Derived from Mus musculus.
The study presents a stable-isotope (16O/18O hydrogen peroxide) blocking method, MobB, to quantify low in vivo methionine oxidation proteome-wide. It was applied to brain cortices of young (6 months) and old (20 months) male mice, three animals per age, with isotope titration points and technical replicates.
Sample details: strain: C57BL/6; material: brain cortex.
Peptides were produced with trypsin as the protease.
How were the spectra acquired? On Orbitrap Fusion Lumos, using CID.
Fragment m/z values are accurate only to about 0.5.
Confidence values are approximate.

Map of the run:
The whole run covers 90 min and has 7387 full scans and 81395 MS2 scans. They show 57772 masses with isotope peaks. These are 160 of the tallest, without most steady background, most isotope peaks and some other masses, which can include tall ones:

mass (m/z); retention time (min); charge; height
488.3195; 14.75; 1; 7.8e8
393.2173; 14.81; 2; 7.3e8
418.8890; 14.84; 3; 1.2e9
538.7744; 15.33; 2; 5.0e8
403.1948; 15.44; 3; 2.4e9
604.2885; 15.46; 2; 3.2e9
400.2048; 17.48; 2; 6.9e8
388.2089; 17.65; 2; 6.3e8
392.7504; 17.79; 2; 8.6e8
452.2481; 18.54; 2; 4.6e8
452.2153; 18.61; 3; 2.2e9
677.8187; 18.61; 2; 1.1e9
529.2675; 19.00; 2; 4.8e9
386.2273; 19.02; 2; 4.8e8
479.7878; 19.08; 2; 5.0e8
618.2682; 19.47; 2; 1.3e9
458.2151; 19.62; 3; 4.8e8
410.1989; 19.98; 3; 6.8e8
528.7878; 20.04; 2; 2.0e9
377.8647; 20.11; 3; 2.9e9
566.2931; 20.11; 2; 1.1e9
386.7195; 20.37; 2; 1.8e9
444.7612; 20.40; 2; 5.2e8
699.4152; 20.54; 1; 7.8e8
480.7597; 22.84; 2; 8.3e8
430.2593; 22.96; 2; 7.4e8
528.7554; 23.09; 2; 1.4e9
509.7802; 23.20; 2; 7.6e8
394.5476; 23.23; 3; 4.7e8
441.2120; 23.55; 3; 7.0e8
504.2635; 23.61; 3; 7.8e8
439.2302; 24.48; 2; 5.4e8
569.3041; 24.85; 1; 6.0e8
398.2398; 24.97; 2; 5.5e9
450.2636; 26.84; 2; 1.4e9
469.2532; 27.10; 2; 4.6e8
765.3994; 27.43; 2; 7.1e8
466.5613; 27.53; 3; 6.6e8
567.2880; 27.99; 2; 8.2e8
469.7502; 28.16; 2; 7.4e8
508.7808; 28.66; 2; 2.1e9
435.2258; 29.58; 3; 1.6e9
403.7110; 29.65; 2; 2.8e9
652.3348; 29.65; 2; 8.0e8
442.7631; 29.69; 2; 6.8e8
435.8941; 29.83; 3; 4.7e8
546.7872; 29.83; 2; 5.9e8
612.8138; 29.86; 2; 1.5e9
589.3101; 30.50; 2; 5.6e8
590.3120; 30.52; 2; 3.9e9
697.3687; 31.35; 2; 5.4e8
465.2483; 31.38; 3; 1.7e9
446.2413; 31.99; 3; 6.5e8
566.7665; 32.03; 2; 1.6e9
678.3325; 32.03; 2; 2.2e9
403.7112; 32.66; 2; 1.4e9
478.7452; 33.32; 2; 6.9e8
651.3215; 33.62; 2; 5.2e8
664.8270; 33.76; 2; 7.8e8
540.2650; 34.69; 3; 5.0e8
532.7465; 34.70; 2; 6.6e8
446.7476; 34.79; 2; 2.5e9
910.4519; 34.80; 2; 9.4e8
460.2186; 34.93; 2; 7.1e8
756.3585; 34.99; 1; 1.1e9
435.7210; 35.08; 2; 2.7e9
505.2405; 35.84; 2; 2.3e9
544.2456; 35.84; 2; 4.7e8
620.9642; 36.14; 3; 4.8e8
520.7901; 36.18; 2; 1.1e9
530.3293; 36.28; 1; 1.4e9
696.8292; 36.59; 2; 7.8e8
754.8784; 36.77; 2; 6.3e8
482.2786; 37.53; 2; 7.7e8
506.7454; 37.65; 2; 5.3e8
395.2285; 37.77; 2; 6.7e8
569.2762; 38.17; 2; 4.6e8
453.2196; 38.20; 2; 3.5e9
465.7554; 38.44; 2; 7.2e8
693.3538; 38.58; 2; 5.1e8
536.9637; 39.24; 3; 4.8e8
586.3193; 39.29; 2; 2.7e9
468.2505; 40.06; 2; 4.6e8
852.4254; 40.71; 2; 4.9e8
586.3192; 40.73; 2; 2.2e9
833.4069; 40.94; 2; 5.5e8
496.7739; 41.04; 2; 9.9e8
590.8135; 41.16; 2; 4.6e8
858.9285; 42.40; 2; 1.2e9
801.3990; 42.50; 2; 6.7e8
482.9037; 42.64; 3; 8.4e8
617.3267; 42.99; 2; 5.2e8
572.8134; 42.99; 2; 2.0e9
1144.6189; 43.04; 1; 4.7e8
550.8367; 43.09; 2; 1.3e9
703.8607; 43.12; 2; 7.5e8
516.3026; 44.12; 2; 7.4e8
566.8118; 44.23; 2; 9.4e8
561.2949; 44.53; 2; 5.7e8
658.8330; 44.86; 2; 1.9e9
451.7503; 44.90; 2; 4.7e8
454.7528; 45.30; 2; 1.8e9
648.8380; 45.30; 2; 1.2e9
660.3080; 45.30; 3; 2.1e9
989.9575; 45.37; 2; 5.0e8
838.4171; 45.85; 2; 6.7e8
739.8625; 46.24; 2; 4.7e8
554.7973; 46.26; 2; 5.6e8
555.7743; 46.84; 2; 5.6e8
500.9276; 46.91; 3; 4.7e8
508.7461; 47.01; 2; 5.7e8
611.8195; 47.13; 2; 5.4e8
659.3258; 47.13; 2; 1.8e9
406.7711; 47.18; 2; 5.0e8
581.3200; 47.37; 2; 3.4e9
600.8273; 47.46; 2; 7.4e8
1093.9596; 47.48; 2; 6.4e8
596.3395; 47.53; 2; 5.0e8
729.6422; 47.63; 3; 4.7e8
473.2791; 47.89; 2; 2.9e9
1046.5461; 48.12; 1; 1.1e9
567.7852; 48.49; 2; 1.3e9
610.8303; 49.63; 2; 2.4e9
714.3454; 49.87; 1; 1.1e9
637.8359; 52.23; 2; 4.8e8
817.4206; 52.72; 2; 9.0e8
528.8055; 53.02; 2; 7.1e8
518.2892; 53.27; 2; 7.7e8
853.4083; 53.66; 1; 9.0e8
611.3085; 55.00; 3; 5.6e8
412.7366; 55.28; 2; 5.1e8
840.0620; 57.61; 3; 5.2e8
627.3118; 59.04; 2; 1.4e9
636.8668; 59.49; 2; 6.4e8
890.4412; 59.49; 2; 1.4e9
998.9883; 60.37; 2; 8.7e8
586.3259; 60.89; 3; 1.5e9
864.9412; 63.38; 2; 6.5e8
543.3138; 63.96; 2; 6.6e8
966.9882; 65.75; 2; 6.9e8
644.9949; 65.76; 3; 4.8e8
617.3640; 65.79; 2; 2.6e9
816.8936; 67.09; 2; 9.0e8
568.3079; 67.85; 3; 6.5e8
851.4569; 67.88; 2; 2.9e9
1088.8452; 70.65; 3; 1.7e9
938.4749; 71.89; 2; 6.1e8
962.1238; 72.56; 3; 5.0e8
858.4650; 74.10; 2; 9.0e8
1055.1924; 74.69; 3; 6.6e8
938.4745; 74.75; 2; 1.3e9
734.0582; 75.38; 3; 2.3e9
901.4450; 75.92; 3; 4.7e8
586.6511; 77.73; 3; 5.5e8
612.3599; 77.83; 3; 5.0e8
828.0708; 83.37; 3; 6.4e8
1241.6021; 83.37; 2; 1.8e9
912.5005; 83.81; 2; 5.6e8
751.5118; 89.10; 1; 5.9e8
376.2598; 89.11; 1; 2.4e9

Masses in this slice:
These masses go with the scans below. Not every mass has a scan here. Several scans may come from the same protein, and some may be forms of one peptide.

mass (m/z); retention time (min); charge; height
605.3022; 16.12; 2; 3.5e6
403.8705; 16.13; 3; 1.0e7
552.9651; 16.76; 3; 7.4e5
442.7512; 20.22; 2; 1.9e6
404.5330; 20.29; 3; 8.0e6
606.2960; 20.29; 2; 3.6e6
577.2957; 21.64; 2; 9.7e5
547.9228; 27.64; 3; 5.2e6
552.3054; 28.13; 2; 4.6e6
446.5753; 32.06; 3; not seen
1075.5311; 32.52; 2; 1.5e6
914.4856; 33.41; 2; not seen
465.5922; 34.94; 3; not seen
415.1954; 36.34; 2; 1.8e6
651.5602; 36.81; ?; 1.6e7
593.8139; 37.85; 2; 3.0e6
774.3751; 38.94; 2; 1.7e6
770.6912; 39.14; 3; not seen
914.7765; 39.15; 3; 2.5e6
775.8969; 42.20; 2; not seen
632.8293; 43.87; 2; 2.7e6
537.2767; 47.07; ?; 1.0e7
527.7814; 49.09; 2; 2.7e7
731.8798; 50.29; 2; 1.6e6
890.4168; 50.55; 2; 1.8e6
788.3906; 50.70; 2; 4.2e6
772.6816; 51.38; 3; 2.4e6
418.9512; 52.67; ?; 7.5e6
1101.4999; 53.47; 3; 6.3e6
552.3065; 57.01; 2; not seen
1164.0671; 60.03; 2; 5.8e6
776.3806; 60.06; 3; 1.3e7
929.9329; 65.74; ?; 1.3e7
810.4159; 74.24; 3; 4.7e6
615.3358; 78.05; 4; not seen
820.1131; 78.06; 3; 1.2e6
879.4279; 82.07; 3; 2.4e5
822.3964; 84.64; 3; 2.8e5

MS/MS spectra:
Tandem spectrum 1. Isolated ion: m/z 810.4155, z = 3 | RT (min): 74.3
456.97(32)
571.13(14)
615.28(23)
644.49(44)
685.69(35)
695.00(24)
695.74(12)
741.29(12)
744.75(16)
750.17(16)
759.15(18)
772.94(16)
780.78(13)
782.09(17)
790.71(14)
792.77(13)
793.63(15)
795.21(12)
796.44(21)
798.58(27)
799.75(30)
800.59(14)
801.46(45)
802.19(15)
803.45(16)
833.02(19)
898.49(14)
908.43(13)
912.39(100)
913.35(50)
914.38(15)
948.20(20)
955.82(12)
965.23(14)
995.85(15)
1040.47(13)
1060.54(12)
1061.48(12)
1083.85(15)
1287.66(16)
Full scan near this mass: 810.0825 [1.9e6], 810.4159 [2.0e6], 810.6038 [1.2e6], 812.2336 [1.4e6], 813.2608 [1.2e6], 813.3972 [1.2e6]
Explained peaks:
y8	912.39
y8++	456.97
y9 +K	1040.47
b13++	644.49
b14++ +T	695.74
b16++ +KA	795.21
b7-H2O	615.28
y8 13C	913.35
Plausible peptides:
1. KTGTSGTTQPETVTKAPSPEQQR | 45%

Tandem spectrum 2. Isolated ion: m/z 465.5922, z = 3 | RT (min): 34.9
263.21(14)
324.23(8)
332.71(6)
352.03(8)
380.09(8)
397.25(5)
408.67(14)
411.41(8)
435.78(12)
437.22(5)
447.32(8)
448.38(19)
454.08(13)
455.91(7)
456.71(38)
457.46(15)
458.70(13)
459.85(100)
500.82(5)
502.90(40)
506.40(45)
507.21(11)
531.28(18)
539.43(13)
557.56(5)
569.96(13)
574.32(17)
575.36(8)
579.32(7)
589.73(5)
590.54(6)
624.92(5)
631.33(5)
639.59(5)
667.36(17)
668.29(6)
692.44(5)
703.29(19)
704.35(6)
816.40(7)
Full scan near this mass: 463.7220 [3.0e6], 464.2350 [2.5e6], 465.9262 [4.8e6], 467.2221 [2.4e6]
Explained peaks:
y5	574.32
y6 +E	703.29
y6++	352.03
y7 +L	816.40
y7++	408.67
b5	579.32
b6 +L	692.44
b7++ +E	411.41
b11++	624.92
y5 13C	575.36
y6 13C	704.35
Plausible peptides:
1. VQHLTLENEALK | 90%

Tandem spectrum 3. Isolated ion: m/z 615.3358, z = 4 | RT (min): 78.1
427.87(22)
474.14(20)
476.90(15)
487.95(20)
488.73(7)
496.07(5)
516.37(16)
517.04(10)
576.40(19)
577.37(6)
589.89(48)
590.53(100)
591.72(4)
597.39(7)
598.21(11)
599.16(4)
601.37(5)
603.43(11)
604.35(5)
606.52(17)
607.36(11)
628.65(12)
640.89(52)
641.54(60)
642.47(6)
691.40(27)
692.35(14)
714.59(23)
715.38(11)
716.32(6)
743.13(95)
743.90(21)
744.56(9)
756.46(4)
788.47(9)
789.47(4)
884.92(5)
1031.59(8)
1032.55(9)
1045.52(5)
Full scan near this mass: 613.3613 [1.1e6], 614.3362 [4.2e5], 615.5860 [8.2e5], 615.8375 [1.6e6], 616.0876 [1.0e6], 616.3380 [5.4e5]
Explained peaks:
y5	601.37
y11++	640.89
y11+++	427.87
y12++ +F	714.59
y12+++	476.90
y13++ +G	743.13
y16+++ +DPW	628.65
b5	576.40
b6 +D	691.40
b7 +P	788.47
b8++ +W	487.95
b9 +G	1031.59
b9++	516.37
b10++ +F	589.89
b5 13C	577.37
b6 13C	692.35
b7 13C	789.47
Plausible peptides:
1. HLILVDPWGFPLRPTDPSEIR | 90%

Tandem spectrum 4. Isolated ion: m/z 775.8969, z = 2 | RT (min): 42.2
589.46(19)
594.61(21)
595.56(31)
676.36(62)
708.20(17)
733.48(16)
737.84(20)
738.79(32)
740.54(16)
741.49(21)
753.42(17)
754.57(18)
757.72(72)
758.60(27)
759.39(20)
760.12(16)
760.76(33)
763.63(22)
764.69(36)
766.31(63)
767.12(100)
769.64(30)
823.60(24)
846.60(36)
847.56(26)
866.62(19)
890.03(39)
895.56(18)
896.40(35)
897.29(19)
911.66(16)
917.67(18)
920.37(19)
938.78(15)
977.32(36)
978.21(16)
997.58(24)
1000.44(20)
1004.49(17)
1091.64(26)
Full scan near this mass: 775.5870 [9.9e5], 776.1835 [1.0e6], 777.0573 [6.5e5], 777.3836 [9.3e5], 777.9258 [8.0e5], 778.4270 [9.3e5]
Explained peaks:
y5	589.46
y6 +S	676.36
y8 +AV	846.60
y9 +A	917.67
y10 +S	1004.49
y11 +S	1091.64
y15++	740.54
precursor-H2O++	767.12
Plausible peptides:
1. AEASTSSAAVSSLIEK | 90%

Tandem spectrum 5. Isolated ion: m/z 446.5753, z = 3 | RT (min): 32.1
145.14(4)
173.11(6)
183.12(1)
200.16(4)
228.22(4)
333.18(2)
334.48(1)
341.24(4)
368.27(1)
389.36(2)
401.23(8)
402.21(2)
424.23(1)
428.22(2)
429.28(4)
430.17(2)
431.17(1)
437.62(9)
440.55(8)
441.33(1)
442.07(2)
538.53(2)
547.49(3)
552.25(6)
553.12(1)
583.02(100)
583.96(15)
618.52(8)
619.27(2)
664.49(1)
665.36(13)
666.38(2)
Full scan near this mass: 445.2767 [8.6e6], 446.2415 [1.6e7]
Explained peaks: none made
Plausible peptides: not identified

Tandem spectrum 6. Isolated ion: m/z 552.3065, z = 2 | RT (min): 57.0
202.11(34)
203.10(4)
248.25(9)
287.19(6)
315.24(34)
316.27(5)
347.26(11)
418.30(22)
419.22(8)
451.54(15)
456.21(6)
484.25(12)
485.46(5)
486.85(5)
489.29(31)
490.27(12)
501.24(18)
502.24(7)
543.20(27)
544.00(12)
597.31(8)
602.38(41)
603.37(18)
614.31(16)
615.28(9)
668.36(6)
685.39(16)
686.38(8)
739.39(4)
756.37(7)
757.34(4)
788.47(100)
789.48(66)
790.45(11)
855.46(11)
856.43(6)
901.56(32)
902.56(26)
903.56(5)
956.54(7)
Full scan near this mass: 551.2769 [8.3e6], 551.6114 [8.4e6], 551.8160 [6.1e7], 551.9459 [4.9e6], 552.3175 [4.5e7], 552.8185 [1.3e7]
Explained peaks:
y2 +TK	248.25
y3 +V	347.26
y4 +A	418.30
y5 +A	489.29
y6 +L	602.38
y7 +W	788.47
y8 +I	901.56
y8++	451.54
b2 +SN[Deamidated]	203.10
b4 +IW	502.24
b6 +LA	686.38
b8 +AV	856.43
b4-H2O	484.25
b5-H2O	597.31
b6-H2O	668.36
b7-H2O	739.39
precursor-H2O++	543.20
y4 13C	419.22
y5 13C	490.27
y6 13C	603.37
y7 13C	789.48
Plausible peptides:
1. SN[Deamidated]IWLAAVTK | 80%

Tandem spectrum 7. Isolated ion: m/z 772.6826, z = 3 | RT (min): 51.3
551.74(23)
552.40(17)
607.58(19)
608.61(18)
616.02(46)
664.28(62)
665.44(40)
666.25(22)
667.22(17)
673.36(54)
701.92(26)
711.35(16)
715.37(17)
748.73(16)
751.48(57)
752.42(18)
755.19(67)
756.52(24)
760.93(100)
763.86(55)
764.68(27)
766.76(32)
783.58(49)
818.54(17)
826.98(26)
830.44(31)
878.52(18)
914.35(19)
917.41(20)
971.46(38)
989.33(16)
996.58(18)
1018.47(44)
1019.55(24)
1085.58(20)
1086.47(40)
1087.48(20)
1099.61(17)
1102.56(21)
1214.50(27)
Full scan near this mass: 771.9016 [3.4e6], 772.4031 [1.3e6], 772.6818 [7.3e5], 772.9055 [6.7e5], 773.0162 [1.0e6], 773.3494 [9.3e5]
Explained peaks:
y6	664.28
y7 +S	751.48
y8 +Y	914.35
y9 +G	971.46
y10 +D	1086.47
y11 +Q	1214.50
b7	711.35
y7 13C	752.42
y10 13C	1087.48
Plausible peptides:
1. ANAHGFIM[Oxidation]ELQDGYSTETGEK with an M+2 precursor | 90%

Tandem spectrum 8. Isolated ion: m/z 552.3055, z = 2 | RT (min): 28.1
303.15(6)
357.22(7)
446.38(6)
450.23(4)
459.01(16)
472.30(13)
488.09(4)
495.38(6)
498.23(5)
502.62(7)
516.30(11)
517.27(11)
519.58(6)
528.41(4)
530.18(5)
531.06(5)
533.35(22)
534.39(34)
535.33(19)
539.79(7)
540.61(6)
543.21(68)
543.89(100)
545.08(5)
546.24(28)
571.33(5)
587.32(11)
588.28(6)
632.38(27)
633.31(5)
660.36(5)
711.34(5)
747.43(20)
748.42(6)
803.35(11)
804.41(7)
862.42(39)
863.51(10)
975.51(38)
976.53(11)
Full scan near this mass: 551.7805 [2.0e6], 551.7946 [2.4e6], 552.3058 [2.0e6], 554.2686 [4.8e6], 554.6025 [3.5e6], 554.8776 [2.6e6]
Explained peaks:
y4	446.38
y5 +S	533.35
y6 +V	632.38
y7 +D	747.43
y8 +D	862.42
y9 +L	975.51
b3 +KLD	357.22
b4 +D	472.30
b5 +V	571.33
y5-NH3	516.30
precursor-H2O++	543.21
y6 13C	633.31
y7 13C	748.42
y8 13C	863.51
y9 13C	976.53
Plausible peptides:
1. KLDDVSLASR | 99%

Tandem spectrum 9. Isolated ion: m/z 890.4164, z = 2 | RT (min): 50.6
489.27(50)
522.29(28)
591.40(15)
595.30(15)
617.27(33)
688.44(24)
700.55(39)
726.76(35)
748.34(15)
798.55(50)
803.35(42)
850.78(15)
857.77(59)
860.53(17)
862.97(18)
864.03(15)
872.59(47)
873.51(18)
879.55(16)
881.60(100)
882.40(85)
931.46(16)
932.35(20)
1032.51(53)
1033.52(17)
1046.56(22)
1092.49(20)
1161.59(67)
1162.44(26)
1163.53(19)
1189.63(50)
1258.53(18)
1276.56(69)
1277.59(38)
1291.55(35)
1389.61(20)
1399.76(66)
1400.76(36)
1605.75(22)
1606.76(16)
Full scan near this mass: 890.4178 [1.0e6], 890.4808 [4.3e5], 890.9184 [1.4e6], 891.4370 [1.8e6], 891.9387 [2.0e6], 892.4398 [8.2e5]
Explained peaks:
y3 +WQR	489.27
y4 +Q	617.27
y5 +A	688.44
y6 +D	803.35
y7 +Q	931.46
y8 +T	1032.51
y9 +E	1161.59
y10 +D	1276.56
y11 +L	1389.61
b7	748.34
b10 +TQD	1092.49
b11 +A	1163.53
b12 +Q	1291.55
b14 +WQ	1605.75
y10-H2O	1258.53
a6	591.40
precursor-H2O++	881.60
y8 13C	1033.52
y9 13C	1162.44
y10 13C	1277.59
b14 13C	1606.76
Plausible peptides:
1. YGGLLDETQDAQWQR | 99%

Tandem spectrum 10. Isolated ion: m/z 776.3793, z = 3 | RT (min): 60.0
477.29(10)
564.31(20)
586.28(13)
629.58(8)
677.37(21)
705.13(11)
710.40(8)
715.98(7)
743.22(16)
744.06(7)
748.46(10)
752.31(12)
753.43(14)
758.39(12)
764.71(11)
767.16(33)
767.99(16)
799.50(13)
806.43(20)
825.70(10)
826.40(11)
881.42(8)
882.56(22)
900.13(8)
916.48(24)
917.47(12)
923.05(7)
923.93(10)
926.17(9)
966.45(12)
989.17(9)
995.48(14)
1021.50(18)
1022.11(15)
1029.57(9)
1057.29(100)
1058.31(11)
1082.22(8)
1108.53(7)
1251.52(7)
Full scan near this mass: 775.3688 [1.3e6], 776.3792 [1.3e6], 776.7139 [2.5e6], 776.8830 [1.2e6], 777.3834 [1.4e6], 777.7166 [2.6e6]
Explained peaks:
y5	477.29
y6 +S	564.31
y7 +L	677.37
y8 +E	806.43
y14++	748.46
y17++ +SES	900.13
y20++ +GDA	1021.50
y21++ +A	1057.29
b13++	629.58
b17++	882.56
b18++ +S	926.17
b20-H2O++	989.17
b22-H2O++	1082.22
b14++ or y21+++	705.13
Plausible peptides:
1. DVAGDASESALLKC[Trioxidation]IELSSGSVK | 30%

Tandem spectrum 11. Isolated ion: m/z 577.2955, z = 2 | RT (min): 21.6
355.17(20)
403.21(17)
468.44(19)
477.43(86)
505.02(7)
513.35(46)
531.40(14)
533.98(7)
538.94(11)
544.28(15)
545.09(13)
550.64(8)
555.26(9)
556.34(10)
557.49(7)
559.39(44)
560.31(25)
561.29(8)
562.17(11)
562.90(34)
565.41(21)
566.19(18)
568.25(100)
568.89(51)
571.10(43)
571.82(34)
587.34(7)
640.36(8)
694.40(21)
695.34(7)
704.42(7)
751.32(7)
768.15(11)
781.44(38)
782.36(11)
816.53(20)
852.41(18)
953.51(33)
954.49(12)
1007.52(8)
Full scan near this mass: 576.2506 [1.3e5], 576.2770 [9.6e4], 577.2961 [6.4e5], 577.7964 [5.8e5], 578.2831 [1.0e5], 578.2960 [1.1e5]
Explained peaks:
y3 +QQK	403.21
y4 +Q	531.40
y5 +Y	694.40
y6 +S	781.44
y7 +A	852.41
y8 +T	953.51
y8++	477.43
y9++ +I	533.98
b7	751.32
b9 +QQ	1007.52
y4-H2O	513.35
y8-H2O++	468.44
b4-H2O	355.17
precursor-H2O++	568.25
y5 13C	695.34
y6 13C	782.36
y8 13C	954.49
Plausible peptides:
1. SITASYQQQK | 99%

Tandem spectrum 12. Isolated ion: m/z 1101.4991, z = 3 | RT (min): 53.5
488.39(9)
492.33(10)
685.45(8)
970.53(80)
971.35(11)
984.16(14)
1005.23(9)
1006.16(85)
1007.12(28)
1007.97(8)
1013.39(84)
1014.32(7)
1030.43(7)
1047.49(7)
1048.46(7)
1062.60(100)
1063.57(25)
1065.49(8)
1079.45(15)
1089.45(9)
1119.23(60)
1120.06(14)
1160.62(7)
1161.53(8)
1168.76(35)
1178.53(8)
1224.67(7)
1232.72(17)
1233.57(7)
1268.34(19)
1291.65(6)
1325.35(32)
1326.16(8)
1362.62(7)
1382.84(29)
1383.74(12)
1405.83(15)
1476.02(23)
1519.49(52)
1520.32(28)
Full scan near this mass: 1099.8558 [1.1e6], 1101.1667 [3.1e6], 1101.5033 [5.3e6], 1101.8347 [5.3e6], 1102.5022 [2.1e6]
Explained peaks:
y4	492.33
y8++	488.39
y16++	970.53
y17++ +A	1006.16
y19++ +IL	1119.23
y20++ +V	1168.76
y23++ +NAQ	1325.35
y25++ +WD	1476.02
y26++ +S	1519.49
y26+++	1013.39
b9	1065.49
b10 +I	1178.53
b11 +L	1291.65
b12 +A	1362.62
b9-H2O	1047.49
b10-NH3	1161.53
Plausible peptides:
1. TYSWDNAQVILAGNKC[Carbamidomethyl]DM[Oxidation]EDERVVSTER | 90%

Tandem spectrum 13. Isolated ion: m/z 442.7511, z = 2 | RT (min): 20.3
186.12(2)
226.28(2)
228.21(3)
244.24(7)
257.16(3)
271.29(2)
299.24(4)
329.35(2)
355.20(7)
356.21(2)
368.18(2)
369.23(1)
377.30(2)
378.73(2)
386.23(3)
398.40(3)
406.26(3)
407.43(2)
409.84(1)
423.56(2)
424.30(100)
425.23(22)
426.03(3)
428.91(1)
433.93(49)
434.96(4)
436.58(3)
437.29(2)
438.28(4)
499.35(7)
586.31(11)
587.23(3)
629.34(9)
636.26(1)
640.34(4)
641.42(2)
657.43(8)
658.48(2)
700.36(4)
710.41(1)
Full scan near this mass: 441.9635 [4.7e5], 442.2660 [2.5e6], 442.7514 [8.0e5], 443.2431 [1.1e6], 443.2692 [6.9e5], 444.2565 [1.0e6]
Explained peaks:
y4	499.35
y5 +S	586.31
y6 +A	657.43
b3 +AGV	228.21
b4 +A	299.24
b5 +S	386.23
y6-NH3	640.34
precursor-H2O++	433.93
y5 13C	587.23
y6 13C	658.48
Plausible peptides:
1. AGVASPVQR | 95%

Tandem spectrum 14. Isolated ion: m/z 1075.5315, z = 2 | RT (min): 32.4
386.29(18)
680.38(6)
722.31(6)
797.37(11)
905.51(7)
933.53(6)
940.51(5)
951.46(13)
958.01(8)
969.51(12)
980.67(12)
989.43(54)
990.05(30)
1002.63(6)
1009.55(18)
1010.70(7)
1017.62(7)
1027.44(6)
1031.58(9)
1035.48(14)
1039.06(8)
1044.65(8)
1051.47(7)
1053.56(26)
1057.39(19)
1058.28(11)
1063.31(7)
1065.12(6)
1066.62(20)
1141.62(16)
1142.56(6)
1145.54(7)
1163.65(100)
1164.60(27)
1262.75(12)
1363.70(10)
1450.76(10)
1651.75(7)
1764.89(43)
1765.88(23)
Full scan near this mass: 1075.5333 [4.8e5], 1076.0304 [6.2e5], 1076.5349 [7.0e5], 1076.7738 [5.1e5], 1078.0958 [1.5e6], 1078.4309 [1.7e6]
Explained peaks: none made
Plausible peptides: no confident match

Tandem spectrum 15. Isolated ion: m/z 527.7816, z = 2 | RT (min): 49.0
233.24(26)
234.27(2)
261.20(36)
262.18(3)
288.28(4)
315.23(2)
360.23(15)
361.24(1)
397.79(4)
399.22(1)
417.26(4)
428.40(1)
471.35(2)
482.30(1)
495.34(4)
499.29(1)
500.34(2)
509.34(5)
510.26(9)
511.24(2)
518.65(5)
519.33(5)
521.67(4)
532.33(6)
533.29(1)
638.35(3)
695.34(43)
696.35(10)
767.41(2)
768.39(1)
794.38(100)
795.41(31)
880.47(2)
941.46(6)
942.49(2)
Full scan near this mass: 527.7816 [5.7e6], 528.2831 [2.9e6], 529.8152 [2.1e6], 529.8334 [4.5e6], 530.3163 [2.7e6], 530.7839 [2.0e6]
Explained peaks:
y2 +IR	288.28
y3 +E	417.26
y4 +D	532.33
y5 +Y	695.34
y6 +V	794.38
y6++	397.79
y7 +F	941.46
b2 +IF	261.20
b3 +V	360.23
b5 +YD	638.35
b6 +E	767.41
b7 +I	880.47
a2	233.24
a4	495.34
b3 13C	361.24
y4 13C	533.29
y5 13C	696.35
b6 13C	768.39
y6 13C	795.41
y7 13C	942.49
Plausible peptides:
1. IFVYDEIR | 99%

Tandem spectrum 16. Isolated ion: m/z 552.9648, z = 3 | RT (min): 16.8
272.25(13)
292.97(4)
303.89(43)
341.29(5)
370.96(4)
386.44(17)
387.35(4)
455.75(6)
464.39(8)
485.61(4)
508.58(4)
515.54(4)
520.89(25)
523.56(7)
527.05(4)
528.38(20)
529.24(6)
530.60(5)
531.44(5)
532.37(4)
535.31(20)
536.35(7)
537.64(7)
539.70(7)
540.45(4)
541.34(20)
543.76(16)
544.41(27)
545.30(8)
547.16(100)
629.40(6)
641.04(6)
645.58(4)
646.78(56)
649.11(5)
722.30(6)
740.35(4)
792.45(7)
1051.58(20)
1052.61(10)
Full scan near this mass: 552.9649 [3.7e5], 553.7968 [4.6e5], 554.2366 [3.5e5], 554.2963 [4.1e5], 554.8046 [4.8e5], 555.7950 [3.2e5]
Explained peaks: none made
Plausible peptides: no reliable match

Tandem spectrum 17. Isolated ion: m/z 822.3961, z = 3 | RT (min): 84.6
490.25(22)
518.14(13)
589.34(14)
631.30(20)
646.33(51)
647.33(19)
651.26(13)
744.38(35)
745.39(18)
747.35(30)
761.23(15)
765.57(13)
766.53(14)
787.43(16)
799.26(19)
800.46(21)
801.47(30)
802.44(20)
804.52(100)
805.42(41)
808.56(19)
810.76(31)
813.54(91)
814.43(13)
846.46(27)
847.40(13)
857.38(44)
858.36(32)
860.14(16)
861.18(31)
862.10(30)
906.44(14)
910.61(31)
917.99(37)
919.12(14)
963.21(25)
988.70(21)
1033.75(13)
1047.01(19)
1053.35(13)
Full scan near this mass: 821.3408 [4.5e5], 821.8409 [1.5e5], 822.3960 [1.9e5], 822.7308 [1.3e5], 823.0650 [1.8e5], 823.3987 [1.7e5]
Explained peaks:
y4	490.25
y5 +V	589.34
y6 +G	646.33
y7 +T	747.35
y8 +V	846.46
y17++	917.99
b5	518.14
b6 +I	631.30
b7 +L	744.38
b8 +L	857.38
b15++	810.76
b16++ +V	860.14
b17++ +T	910.61
b19++ +GV	988.70
b20++ +E	1053.35
b15-H2O++	801.47
y6 13C	647.33
b7 13C	745.39
y8 13C	847.40
Plausible peptides:
1. Q[Deamidated]AADMILLDDNFASIVTGVEEGR | 85%

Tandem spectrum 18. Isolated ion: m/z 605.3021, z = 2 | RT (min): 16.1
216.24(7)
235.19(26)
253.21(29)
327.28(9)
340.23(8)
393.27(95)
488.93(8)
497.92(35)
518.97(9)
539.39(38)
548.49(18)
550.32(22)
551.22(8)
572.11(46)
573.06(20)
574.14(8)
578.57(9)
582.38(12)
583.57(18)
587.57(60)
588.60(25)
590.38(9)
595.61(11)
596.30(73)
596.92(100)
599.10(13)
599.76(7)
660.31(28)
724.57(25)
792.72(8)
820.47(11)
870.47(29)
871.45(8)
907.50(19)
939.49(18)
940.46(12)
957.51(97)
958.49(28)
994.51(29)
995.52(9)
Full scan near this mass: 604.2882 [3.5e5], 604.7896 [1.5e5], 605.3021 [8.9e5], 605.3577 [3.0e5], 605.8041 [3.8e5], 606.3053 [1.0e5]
Explained peaks:
y2 +PH	253.21
y3 +S	340.23
y5 +PL	550.32
y7 +NR	820.47
y8 +S	907.50
y9 +S	994.51
y9++	497.92
y10++ +T	548.49
b2 +NT	216.24
b6	660.31
b8 +PL	870.47
b9 +S	957.51
y2-H2O	235.19
y9-H2O++	488.93
y10-H2O++	539.39
b9-H2O	939.49
precursor-H2O++	596.30
y5 13C	551.22
b8 13C	871.45
b9 13C	958.49
y9 13C	995.52
Plausible peptides:
1. NTSSNRPLSPH | 99%

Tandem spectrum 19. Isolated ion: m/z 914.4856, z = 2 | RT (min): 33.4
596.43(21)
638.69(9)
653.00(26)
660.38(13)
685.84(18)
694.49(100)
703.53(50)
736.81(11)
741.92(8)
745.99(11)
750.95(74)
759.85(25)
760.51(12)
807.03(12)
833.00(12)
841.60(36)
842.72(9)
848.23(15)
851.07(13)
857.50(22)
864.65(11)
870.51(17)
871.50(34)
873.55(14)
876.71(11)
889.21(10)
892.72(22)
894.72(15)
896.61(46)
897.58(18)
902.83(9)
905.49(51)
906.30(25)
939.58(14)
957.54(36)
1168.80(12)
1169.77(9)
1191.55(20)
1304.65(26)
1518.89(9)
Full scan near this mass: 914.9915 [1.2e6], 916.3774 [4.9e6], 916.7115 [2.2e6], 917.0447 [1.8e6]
Against scan 18, the neutral mass is about 618.37 Da heavier. Recurring here: scan 18's b6, b8 and b9. Shifted by that mass, divided by the ion's charge: that scan's y2 to 871.50 (y7 here), y5 to 1168.80 (y10 here), y9++ to 807.03 (y14++ here), y10++ to 857.50 (y15++ here).
Explained peaks:
y7	871.50
y10 +PLS	1168.80
y14++	807.03
y15++ +T	857.50
b6	660.38
b8 +PL	870.51
b9 +S	957.54
b11 +PH	1191.55
b11++	596.43
b12 +L	1304.65
b12++	653.00
b13++ +T	703.53
b14 +I	1518.89
b15++ +Y	841.60
b9-H2O	939.58
precursor-H2O++	905.49
y10 13C	1169.77
Plausible peptides:
1. NTSSNRPLSPHLTIYK | 99%

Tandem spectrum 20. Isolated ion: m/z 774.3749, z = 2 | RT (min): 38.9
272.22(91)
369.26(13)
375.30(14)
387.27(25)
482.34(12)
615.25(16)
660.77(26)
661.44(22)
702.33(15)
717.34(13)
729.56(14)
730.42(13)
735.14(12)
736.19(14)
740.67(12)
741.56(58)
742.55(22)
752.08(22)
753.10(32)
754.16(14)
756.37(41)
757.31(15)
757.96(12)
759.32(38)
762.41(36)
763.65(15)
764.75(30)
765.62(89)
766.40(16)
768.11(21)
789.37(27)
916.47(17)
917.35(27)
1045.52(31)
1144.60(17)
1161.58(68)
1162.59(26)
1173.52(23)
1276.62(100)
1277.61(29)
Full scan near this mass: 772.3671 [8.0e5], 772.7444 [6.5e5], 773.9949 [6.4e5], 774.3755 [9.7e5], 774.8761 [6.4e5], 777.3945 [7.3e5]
Explained peaks:
y2 +PR	272.22
y3 +D	387.27
y5 +EV	615.25
y6 +S	702.33
y7 +S	789.37
y8 +Q	917.35
y9 +Q	1045.52
y10 +Q	1173.52
y11++ +F	660.77
y12++ +L	717.34
b3 +NLF	375.30
b6 +QQQ	759.32
b10	1161.58
b11 +D	1276.62
y3-H2O	369.26
b8-NH3	916.47
b10-NH3	1144.60
precursor-H2O++	765.62
b10 13C	1162.59
b11 13C	1277.61
Plausible peptides:
1. NLFQQQSSEVDPR | 99%

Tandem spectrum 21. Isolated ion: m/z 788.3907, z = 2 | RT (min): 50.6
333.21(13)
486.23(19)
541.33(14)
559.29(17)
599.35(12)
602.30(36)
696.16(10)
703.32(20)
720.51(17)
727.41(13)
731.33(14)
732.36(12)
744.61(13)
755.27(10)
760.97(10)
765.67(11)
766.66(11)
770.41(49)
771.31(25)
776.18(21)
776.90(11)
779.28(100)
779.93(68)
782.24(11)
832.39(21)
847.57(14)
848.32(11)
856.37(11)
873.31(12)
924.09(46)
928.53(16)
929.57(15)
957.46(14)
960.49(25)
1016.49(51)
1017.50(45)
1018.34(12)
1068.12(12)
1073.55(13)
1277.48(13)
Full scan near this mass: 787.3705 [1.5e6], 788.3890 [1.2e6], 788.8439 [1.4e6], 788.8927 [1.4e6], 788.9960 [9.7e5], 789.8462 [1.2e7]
Explained peaks:
y6	602.30
y7 +T	703.32
y8 +E	832.39
y9 +Q	960.49
y10 +L	1073.55
y13++ +FGL	696.16
b5-NH3	486.23
b6-NH3	599.35
b7-NH3	727.41
b8-NH3	856.37
b9-NH3	957.46
y3 or b3	333.21
precursor-H2O++	779.28
Plausible peptides:
1. QGFGLLQETPGDGTR | 99%

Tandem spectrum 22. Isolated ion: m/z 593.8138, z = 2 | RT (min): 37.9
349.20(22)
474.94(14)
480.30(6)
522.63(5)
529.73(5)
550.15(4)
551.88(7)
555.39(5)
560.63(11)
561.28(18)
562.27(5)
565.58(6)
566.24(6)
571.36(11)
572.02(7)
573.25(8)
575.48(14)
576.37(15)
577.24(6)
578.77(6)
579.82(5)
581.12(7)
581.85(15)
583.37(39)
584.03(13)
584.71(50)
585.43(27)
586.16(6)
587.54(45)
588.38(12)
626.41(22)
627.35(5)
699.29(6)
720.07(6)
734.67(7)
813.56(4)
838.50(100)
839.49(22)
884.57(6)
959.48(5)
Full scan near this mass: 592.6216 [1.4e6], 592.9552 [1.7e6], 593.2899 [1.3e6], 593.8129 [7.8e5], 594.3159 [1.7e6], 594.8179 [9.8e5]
Explained peaks:
y5	626.41
y7 +PD	838.50
b3 +YGQ	349.20
b5 +PD	561.28
b8 +PLL	884.57
y8-H2O++	474.94
precursor-H2O++	584.71
b5 13C	562.27
y5 13C	627.35
y7 13C	839.49
Plausible peptides:
1. YGQPDPLLQR | 90%

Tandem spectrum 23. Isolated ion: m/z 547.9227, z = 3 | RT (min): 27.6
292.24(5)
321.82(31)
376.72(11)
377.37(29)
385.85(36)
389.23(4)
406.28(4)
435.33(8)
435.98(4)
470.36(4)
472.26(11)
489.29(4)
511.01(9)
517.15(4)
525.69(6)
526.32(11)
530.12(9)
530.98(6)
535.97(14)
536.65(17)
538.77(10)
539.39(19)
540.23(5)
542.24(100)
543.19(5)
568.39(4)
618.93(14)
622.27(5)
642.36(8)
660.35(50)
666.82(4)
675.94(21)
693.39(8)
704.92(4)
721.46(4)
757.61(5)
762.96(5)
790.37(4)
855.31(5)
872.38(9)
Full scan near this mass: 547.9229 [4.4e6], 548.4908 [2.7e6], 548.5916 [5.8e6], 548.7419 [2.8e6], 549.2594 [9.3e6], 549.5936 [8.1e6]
Explained peaks:
y4	472.26
y6 +GL	642.36
y6++	321.82
y7++ +Q	385.85
y8++ +V	435.33
y9++ +C[Trioxidation]	511.01
y11++ +TD	618.93
y12++ +N	675.94
y13++ +Y	757.61
b2 +KY	292.24
b3 +N	406.28
b5 +TD	622.27
b7 +C[Trioxidation]V	872.38
b12++	704.92
y7-H2O++	376.72
b3-NH3	389.23
b4-H2O	489.29
precursor-H2O+++	542.24
Plausible peptides:
1. KYNTDC[Trioxidation]VQGLTHSK | 90%

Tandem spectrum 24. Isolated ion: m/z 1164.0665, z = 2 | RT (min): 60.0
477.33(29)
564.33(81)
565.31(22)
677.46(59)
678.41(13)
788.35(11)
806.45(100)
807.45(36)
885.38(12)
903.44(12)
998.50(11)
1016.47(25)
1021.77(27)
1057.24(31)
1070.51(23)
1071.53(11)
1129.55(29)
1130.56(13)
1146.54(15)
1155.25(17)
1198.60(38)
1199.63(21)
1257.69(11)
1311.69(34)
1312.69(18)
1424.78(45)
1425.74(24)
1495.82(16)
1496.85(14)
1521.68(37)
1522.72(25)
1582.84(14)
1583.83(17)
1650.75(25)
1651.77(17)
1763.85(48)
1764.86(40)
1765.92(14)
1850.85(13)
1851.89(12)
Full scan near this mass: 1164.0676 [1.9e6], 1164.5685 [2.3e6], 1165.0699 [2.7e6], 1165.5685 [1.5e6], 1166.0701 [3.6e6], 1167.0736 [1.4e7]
Explained peaks:
y5	477.33
y6 +S	564.33
y7 +L	677.46
y8 +E	806.45
y10 +C[Trioxidation]I	1070.51
y11 +K	1198.60
y12 +L	1311.69
y13 +L	1424.78
y14 +A	1495.82
y15 +S	1582.84
y20++	1021.77
y21++ +A	1057.24
b10	903.44
b11 +L	1016.47
b12 +L	1129.55
b13 +K	1257.69
b15 +C[Trioxidation]I	1521.68
b16 +E	1650.75
b17 +L	1763.85
b18 +S	1850.85
y8-H2O	788.35
b10-H2O	885.38
b11-H2O	998.50
precursor-H2O++	1155.25
y6 13C	565.31
y7 13C	678.41
y8 13C	807.45
y10 13C	1071.53
b12 13C	1130.56
y11 13C	1199.63
y12 13C	1312.69
y13 13C	1425.74
y14 13C	1496.85
b15 13C	1522.72
b16 13C	1651.77
b17 13C	1764.86
b18 13C	1851.89
Plausible peptides:
1. DVAGDASESALLKC[Trioxidation]IELSSGSVK | 90%

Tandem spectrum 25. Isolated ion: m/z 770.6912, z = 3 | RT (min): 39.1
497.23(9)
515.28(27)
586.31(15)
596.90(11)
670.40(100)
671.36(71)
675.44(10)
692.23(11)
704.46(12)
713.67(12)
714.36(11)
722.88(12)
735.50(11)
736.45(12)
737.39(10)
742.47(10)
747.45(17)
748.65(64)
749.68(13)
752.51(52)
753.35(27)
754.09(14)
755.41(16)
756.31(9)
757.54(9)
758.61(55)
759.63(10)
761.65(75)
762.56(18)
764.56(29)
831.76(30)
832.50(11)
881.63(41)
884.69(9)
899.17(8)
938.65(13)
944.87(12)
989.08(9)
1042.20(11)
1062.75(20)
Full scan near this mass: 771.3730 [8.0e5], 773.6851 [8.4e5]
Explained peaks:
y11++	596.90
y13++ +HD	722.88
y14++ +A	758.61
y15++ +F	831.76
y16++ +V	881.63
Plausible peptides:
1. GLDM[Oxidation]LVFAHDHVGHGQSEGER with an M+3 precursor | 70%

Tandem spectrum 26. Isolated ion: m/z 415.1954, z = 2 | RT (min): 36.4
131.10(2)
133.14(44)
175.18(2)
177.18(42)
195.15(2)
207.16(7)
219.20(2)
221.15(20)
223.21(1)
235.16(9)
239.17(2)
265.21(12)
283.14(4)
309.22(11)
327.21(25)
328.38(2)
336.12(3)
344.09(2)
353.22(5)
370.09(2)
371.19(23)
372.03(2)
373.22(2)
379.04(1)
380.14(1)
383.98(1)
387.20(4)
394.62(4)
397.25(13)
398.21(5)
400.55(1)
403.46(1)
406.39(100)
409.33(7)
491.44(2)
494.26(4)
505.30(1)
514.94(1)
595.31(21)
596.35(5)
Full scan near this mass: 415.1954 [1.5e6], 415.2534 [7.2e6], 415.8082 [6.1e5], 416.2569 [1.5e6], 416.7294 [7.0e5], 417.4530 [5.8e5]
Explained peaks:
y1 +R	175.18
y4 +FDG	494.26
y5 +T	595.31
b2 +SF	235.16
b3 +T	336.12
a2	207.16
precursor-H2O++	406.39
y5 13C	596.35
Plausible peptides:
1. SFTFDGR | 85%

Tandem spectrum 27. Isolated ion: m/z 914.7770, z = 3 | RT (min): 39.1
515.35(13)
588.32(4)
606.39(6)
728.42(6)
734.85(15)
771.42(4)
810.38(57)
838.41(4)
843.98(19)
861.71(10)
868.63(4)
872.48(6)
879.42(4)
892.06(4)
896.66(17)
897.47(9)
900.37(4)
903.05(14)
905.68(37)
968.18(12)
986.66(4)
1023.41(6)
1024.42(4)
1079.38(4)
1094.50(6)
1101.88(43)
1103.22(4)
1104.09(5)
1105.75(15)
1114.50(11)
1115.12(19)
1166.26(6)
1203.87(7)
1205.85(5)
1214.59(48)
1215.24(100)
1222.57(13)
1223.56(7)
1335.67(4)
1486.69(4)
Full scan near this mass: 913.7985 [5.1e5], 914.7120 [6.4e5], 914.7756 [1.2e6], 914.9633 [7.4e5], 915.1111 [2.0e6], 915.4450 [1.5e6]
Explained peaks:
y5	515.35
y8 +GQA	771.42
y9 +T	872.48
y18++	868.63
y20++ +AQ	968.18
y23++ +PAV	1101.88
y24++ +E	1166.26
y25++ +P	1214.59
b10	879.42
b19++	900.37
b21++ +AT	986.66
b24++ +GQA	1114.50
b24-H2O++	1105.75
Plausible peptides:
1. AAATPEPAVAQPDSTALEGATGQAPPSSK, carrying a sodium ion in place of a proton (+21.982 Da) at an undetermined site | 40%

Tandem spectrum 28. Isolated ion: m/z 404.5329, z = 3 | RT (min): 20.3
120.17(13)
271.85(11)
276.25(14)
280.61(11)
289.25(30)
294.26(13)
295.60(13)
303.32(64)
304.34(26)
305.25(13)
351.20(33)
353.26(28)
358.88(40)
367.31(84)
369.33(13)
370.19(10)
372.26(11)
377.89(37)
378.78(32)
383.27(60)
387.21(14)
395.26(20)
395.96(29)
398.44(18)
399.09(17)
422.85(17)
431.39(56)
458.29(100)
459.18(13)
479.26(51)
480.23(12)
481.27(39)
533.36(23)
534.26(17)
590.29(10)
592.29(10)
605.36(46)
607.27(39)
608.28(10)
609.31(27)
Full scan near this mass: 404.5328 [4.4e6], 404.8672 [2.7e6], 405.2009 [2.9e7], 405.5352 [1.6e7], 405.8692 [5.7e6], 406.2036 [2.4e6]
Explained peaks:
y2 +M[Oxidation]K	294.26
y3 +G	351.20
y4 +Q	479.26
y5 +Q	607.27
y6++ +F	377.89
b4	458.29
b5 +F	605.36
b5++	303.32
b6++ +Q	367.31
b7++ +Q	431.39
b9++ +GM[Oxidation]	533.36
y5-NH3	590.29
immonium F	120.17
b4 13C	459.18
y4 13C	480.23
y5 13C	608.28
Plausible peptides:
1. RN[Deamidated]SVFQQGM[Oxidation]K | 95%

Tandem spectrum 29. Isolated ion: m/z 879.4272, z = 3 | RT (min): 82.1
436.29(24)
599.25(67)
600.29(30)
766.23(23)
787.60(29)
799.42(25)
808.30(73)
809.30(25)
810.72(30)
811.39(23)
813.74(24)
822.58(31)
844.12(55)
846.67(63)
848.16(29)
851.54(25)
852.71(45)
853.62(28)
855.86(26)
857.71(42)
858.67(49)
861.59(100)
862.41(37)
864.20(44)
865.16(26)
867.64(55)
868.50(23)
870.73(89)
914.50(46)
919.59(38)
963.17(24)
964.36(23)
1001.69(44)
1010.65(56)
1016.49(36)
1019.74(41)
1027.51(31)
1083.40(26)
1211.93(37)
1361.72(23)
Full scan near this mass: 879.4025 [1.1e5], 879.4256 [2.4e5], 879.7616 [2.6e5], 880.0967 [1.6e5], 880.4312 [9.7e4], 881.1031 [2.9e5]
Explained peaks:
y3 +FNR	436.29
y4 +Y	599.25
y6 +SI	799.42
y7 +D	914.50
y8 +L	1027.51
y13++	810.72
y14++ +A	846.67
y20++	1211.93
y20+++	808.30
b9	1016.49
b16++	919.59
b17++ +S	963.17
b18++ +I	1019.74
b18-H2O++	1010.65
y4 13C	600.29
Plausible peptides:
1. LTHEYLSTAPFADYLDSIYFNR | 90%

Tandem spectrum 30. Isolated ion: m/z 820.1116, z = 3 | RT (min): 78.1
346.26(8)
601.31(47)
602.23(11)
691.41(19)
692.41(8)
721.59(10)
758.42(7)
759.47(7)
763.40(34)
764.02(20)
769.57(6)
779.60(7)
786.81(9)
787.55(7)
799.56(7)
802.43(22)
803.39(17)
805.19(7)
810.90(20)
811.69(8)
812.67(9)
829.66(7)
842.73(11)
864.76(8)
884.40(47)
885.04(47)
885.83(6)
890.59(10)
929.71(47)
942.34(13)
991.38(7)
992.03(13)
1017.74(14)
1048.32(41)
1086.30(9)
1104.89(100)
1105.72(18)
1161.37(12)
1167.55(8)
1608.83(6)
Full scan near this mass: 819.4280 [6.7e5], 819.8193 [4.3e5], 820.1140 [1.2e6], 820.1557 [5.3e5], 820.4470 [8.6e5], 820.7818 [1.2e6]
Explained peaks:
y5	601.31
y15++	884.40
y16++ +D	942.34
y17++ +V	991.38
y18++ +L	1048.32
y19++ +I	1104.89
y20++ +L	1161.37
b6	691.41
b16++	929.71
b19++ +PSE	1086.30
y7-H2O	799.56
b13-H2O++	764.02
b14-H2O++	812.67
b3-H2O or b6++	346.26
y5 13C	602.23
b6 13C	692.41
Plausible peptides:
1. HLILVDPWGFPLRPTDPSEIR | 90%

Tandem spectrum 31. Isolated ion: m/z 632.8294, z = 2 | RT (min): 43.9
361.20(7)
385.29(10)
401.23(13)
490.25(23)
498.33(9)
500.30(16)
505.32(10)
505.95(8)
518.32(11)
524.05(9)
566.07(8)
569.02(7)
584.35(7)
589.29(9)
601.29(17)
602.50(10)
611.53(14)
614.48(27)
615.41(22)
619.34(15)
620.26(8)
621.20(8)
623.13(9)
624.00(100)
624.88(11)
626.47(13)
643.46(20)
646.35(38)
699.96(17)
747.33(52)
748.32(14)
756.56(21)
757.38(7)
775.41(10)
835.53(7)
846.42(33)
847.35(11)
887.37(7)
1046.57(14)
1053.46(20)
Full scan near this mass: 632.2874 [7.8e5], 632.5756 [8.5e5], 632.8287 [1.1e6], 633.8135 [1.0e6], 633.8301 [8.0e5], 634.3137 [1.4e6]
Against scan 17, the neutral mass is about 1200.52 Da lighter. Shared peaks include that scan's y4, y5, y6, y7 and y8.
Explained peaks:
y3 +EGR	361.20
y4 +E	490.25
y5 +V	589.29
y6 +G	646.35
y7 +T	747.33
y8 +V	846.42
y10 +SI	1046.57
y10++	524.05
b5	518.32
b6 +T	619.34
b8 +GV	775.41
b4-H2O	401.23
b5-H2O	500.30
b6-H2O	601.29
b9-NH3	887.37
precursor-H2O++	624.00
y7 13C	748.32
y8 13C	847.35
Plausible peptides:
1. FASIVTGVEEGR | 99%

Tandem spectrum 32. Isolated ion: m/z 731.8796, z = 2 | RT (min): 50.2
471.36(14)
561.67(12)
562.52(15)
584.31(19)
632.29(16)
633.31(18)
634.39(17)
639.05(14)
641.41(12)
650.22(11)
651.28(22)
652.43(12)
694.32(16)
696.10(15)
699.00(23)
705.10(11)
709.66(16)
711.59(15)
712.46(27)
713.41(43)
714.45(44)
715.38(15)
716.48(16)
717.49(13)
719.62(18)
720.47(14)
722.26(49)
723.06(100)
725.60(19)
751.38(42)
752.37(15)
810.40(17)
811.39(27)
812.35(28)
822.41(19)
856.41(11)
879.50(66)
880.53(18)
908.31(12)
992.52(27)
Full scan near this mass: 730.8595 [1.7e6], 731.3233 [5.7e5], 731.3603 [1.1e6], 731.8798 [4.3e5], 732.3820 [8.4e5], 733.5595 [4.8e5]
Explained peaks:
y6	694.32
y7 +G	751.38
y8 +A	822.41
y9 +G	879.50
y10 +I	992.52
b4	471.36
b5 +I	584.31
b6 +G	641.41
b7 +A	712.46
b9 +GS	856.41
precursor-H2O++	723.06
y7 13C	752.37
y9 13C	880.53
Plausible peptides:
1. IEEVIGAGSFGEVR | 90%

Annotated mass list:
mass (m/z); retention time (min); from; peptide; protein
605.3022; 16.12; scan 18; NTSSNRPLSPH; Sdhc
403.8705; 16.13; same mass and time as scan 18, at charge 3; NTSSNRPLSPH; Sdhc
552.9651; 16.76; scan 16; no label; -
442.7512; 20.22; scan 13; AGVASPVQR; Kifc2
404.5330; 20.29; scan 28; RN[Deamidated]SVFQQGM[Oxidation]K; Atp1a3 (or a close relative)
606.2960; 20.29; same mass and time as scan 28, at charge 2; RN[Deamidated]SVFQQGM[Oxidation]K; Atp1a3 (or a close relative)
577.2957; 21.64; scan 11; SITASYQQQK; Elp1
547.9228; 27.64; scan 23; KYNTDC[Trioxidation]VQGLTHSK; Atp1a3
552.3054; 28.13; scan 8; KLDDVSLASR; Prickle1
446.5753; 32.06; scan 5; no label; -
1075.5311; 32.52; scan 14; no label; -
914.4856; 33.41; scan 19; NTSSNRPLSPHLTIYK; Sdhc
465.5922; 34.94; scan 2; VQHLTLENEALK; Kifc2
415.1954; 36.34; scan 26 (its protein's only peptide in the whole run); SFTFDGR; Frmpd3 (rests on one peptide)
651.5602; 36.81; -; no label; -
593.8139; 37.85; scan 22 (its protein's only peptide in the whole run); YGQPDPLLQR; Vps13d (rests on one peptide)
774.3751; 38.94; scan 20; NLFQQQSSEVDPR; Prickle1
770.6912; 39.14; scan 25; GLDM[Oxidation]LVFAHDHVGHGQSEGER with an M+3 precursor (uncertain); Mgll, if the peptide is right
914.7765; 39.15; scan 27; AAATPEPAVAQPDSTALEGATGQAPPSSK + a sodium ion in place of a proton (+21.982 Da) (site open) (only a guess); Camkv, if the peptide is right
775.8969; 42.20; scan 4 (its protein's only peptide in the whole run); AEASTSSAAVSSLIEK; Fgd1 (rests on one peptide)
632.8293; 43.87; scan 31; FASIVTGVEEGR; Atp1a3 (or a close relative)
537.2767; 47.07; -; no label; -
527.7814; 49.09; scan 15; IFVYDEIR; Atp1a3 (or a close relative)
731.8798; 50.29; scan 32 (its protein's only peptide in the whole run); IEEVIGAGSFGEVR; Ephb6 (rests on one peptide)
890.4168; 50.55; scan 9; YGGLLDETQDAQWQR; Ppip5k1
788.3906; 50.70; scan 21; QGFGLLQETPGDGTR; Ppip5k1
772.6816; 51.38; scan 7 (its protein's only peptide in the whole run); ANAHGFIM[Oxidation]ELQDGYSTETGEK with an M+2 precursor; Abcb9 (rests on one peptide)
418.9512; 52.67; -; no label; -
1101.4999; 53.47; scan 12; TYSWDNAQVILAGNKC[Carbamidomethyl]DM[Oxidation]EDERVVSTER; Rab3c
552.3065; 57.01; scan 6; SN[Deamidated]IWLAAVTK (uncertain); Ap2m1, if the peptide is right
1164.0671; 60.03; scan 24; DVAGDASESALLKC[Trioxidation]IELSSGSVK; Atp1a3
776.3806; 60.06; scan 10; DVAGDASESALLKC[Trioxidation]IELSSGSVK (only a guess); Atp1a3, if the peptide is right
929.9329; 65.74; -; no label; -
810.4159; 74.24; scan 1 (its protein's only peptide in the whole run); KTGTSGTTQPETVTKAPSPEQQR (only a guess); Apc2, if the peptide is right (rests on one peptide)
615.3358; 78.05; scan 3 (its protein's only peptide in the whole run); HLILVDPWGFPLRPTDPSEIR; Abhd4 (rests on one peptide)
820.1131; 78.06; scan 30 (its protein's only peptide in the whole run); HLILVDPWGFPLRPTDPSEIR; Abhd4 (rests on one peptide)
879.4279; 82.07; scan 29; LTHEYLSTAPFADYLDSIYFNR; Grk6
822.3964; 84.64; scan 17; Q[Deamidated]AADMILLDDNFASIVTGVEEGR; Atp1a3 (or a close relative)

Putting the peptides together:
- Scans 2 and 13: 2 peptides of Kinesin-like protein KIFC2 (Kifc2, O08672). These scans cover residues 236-247 and 639-647 of its 792 residues.
- Scans 8 and 20: 2 peptides of Prickle-like protein 1 (Prickle1, Q3U5C7). These scans cover residues 374-383 and 427-439 of its 832 residues.
- Scans 9 and 21: 2 peptides of Inositol hexakisphosphate and diphosphoinositol-pentakisphosphate kinase 1 (Ppip5k1, A2ARP1). These scans cover residues 850-864 and 1204-1218 of its 1436 residues.
- Scans 15, 17, 23, 24, 28 and 31: 6 peptides of Sodium/potassium-transporting ATPase subunit alpha-3 (Atp1a3, Q6PIC6). These scans cover residues 44-57, 436-458, 734-756, 931-940 and 988-995 of its 1013 residues. 4 of the peptides could also come from a close relative. Scan 10 may belong here too.
- Scans 18 and 19: 2 peptides of Succinate dehydrogenase cytochrome b560 subunit, mitochondrial (Sdhc, Q9CZB0). These scans cover residues 45-60 of its 169 residues.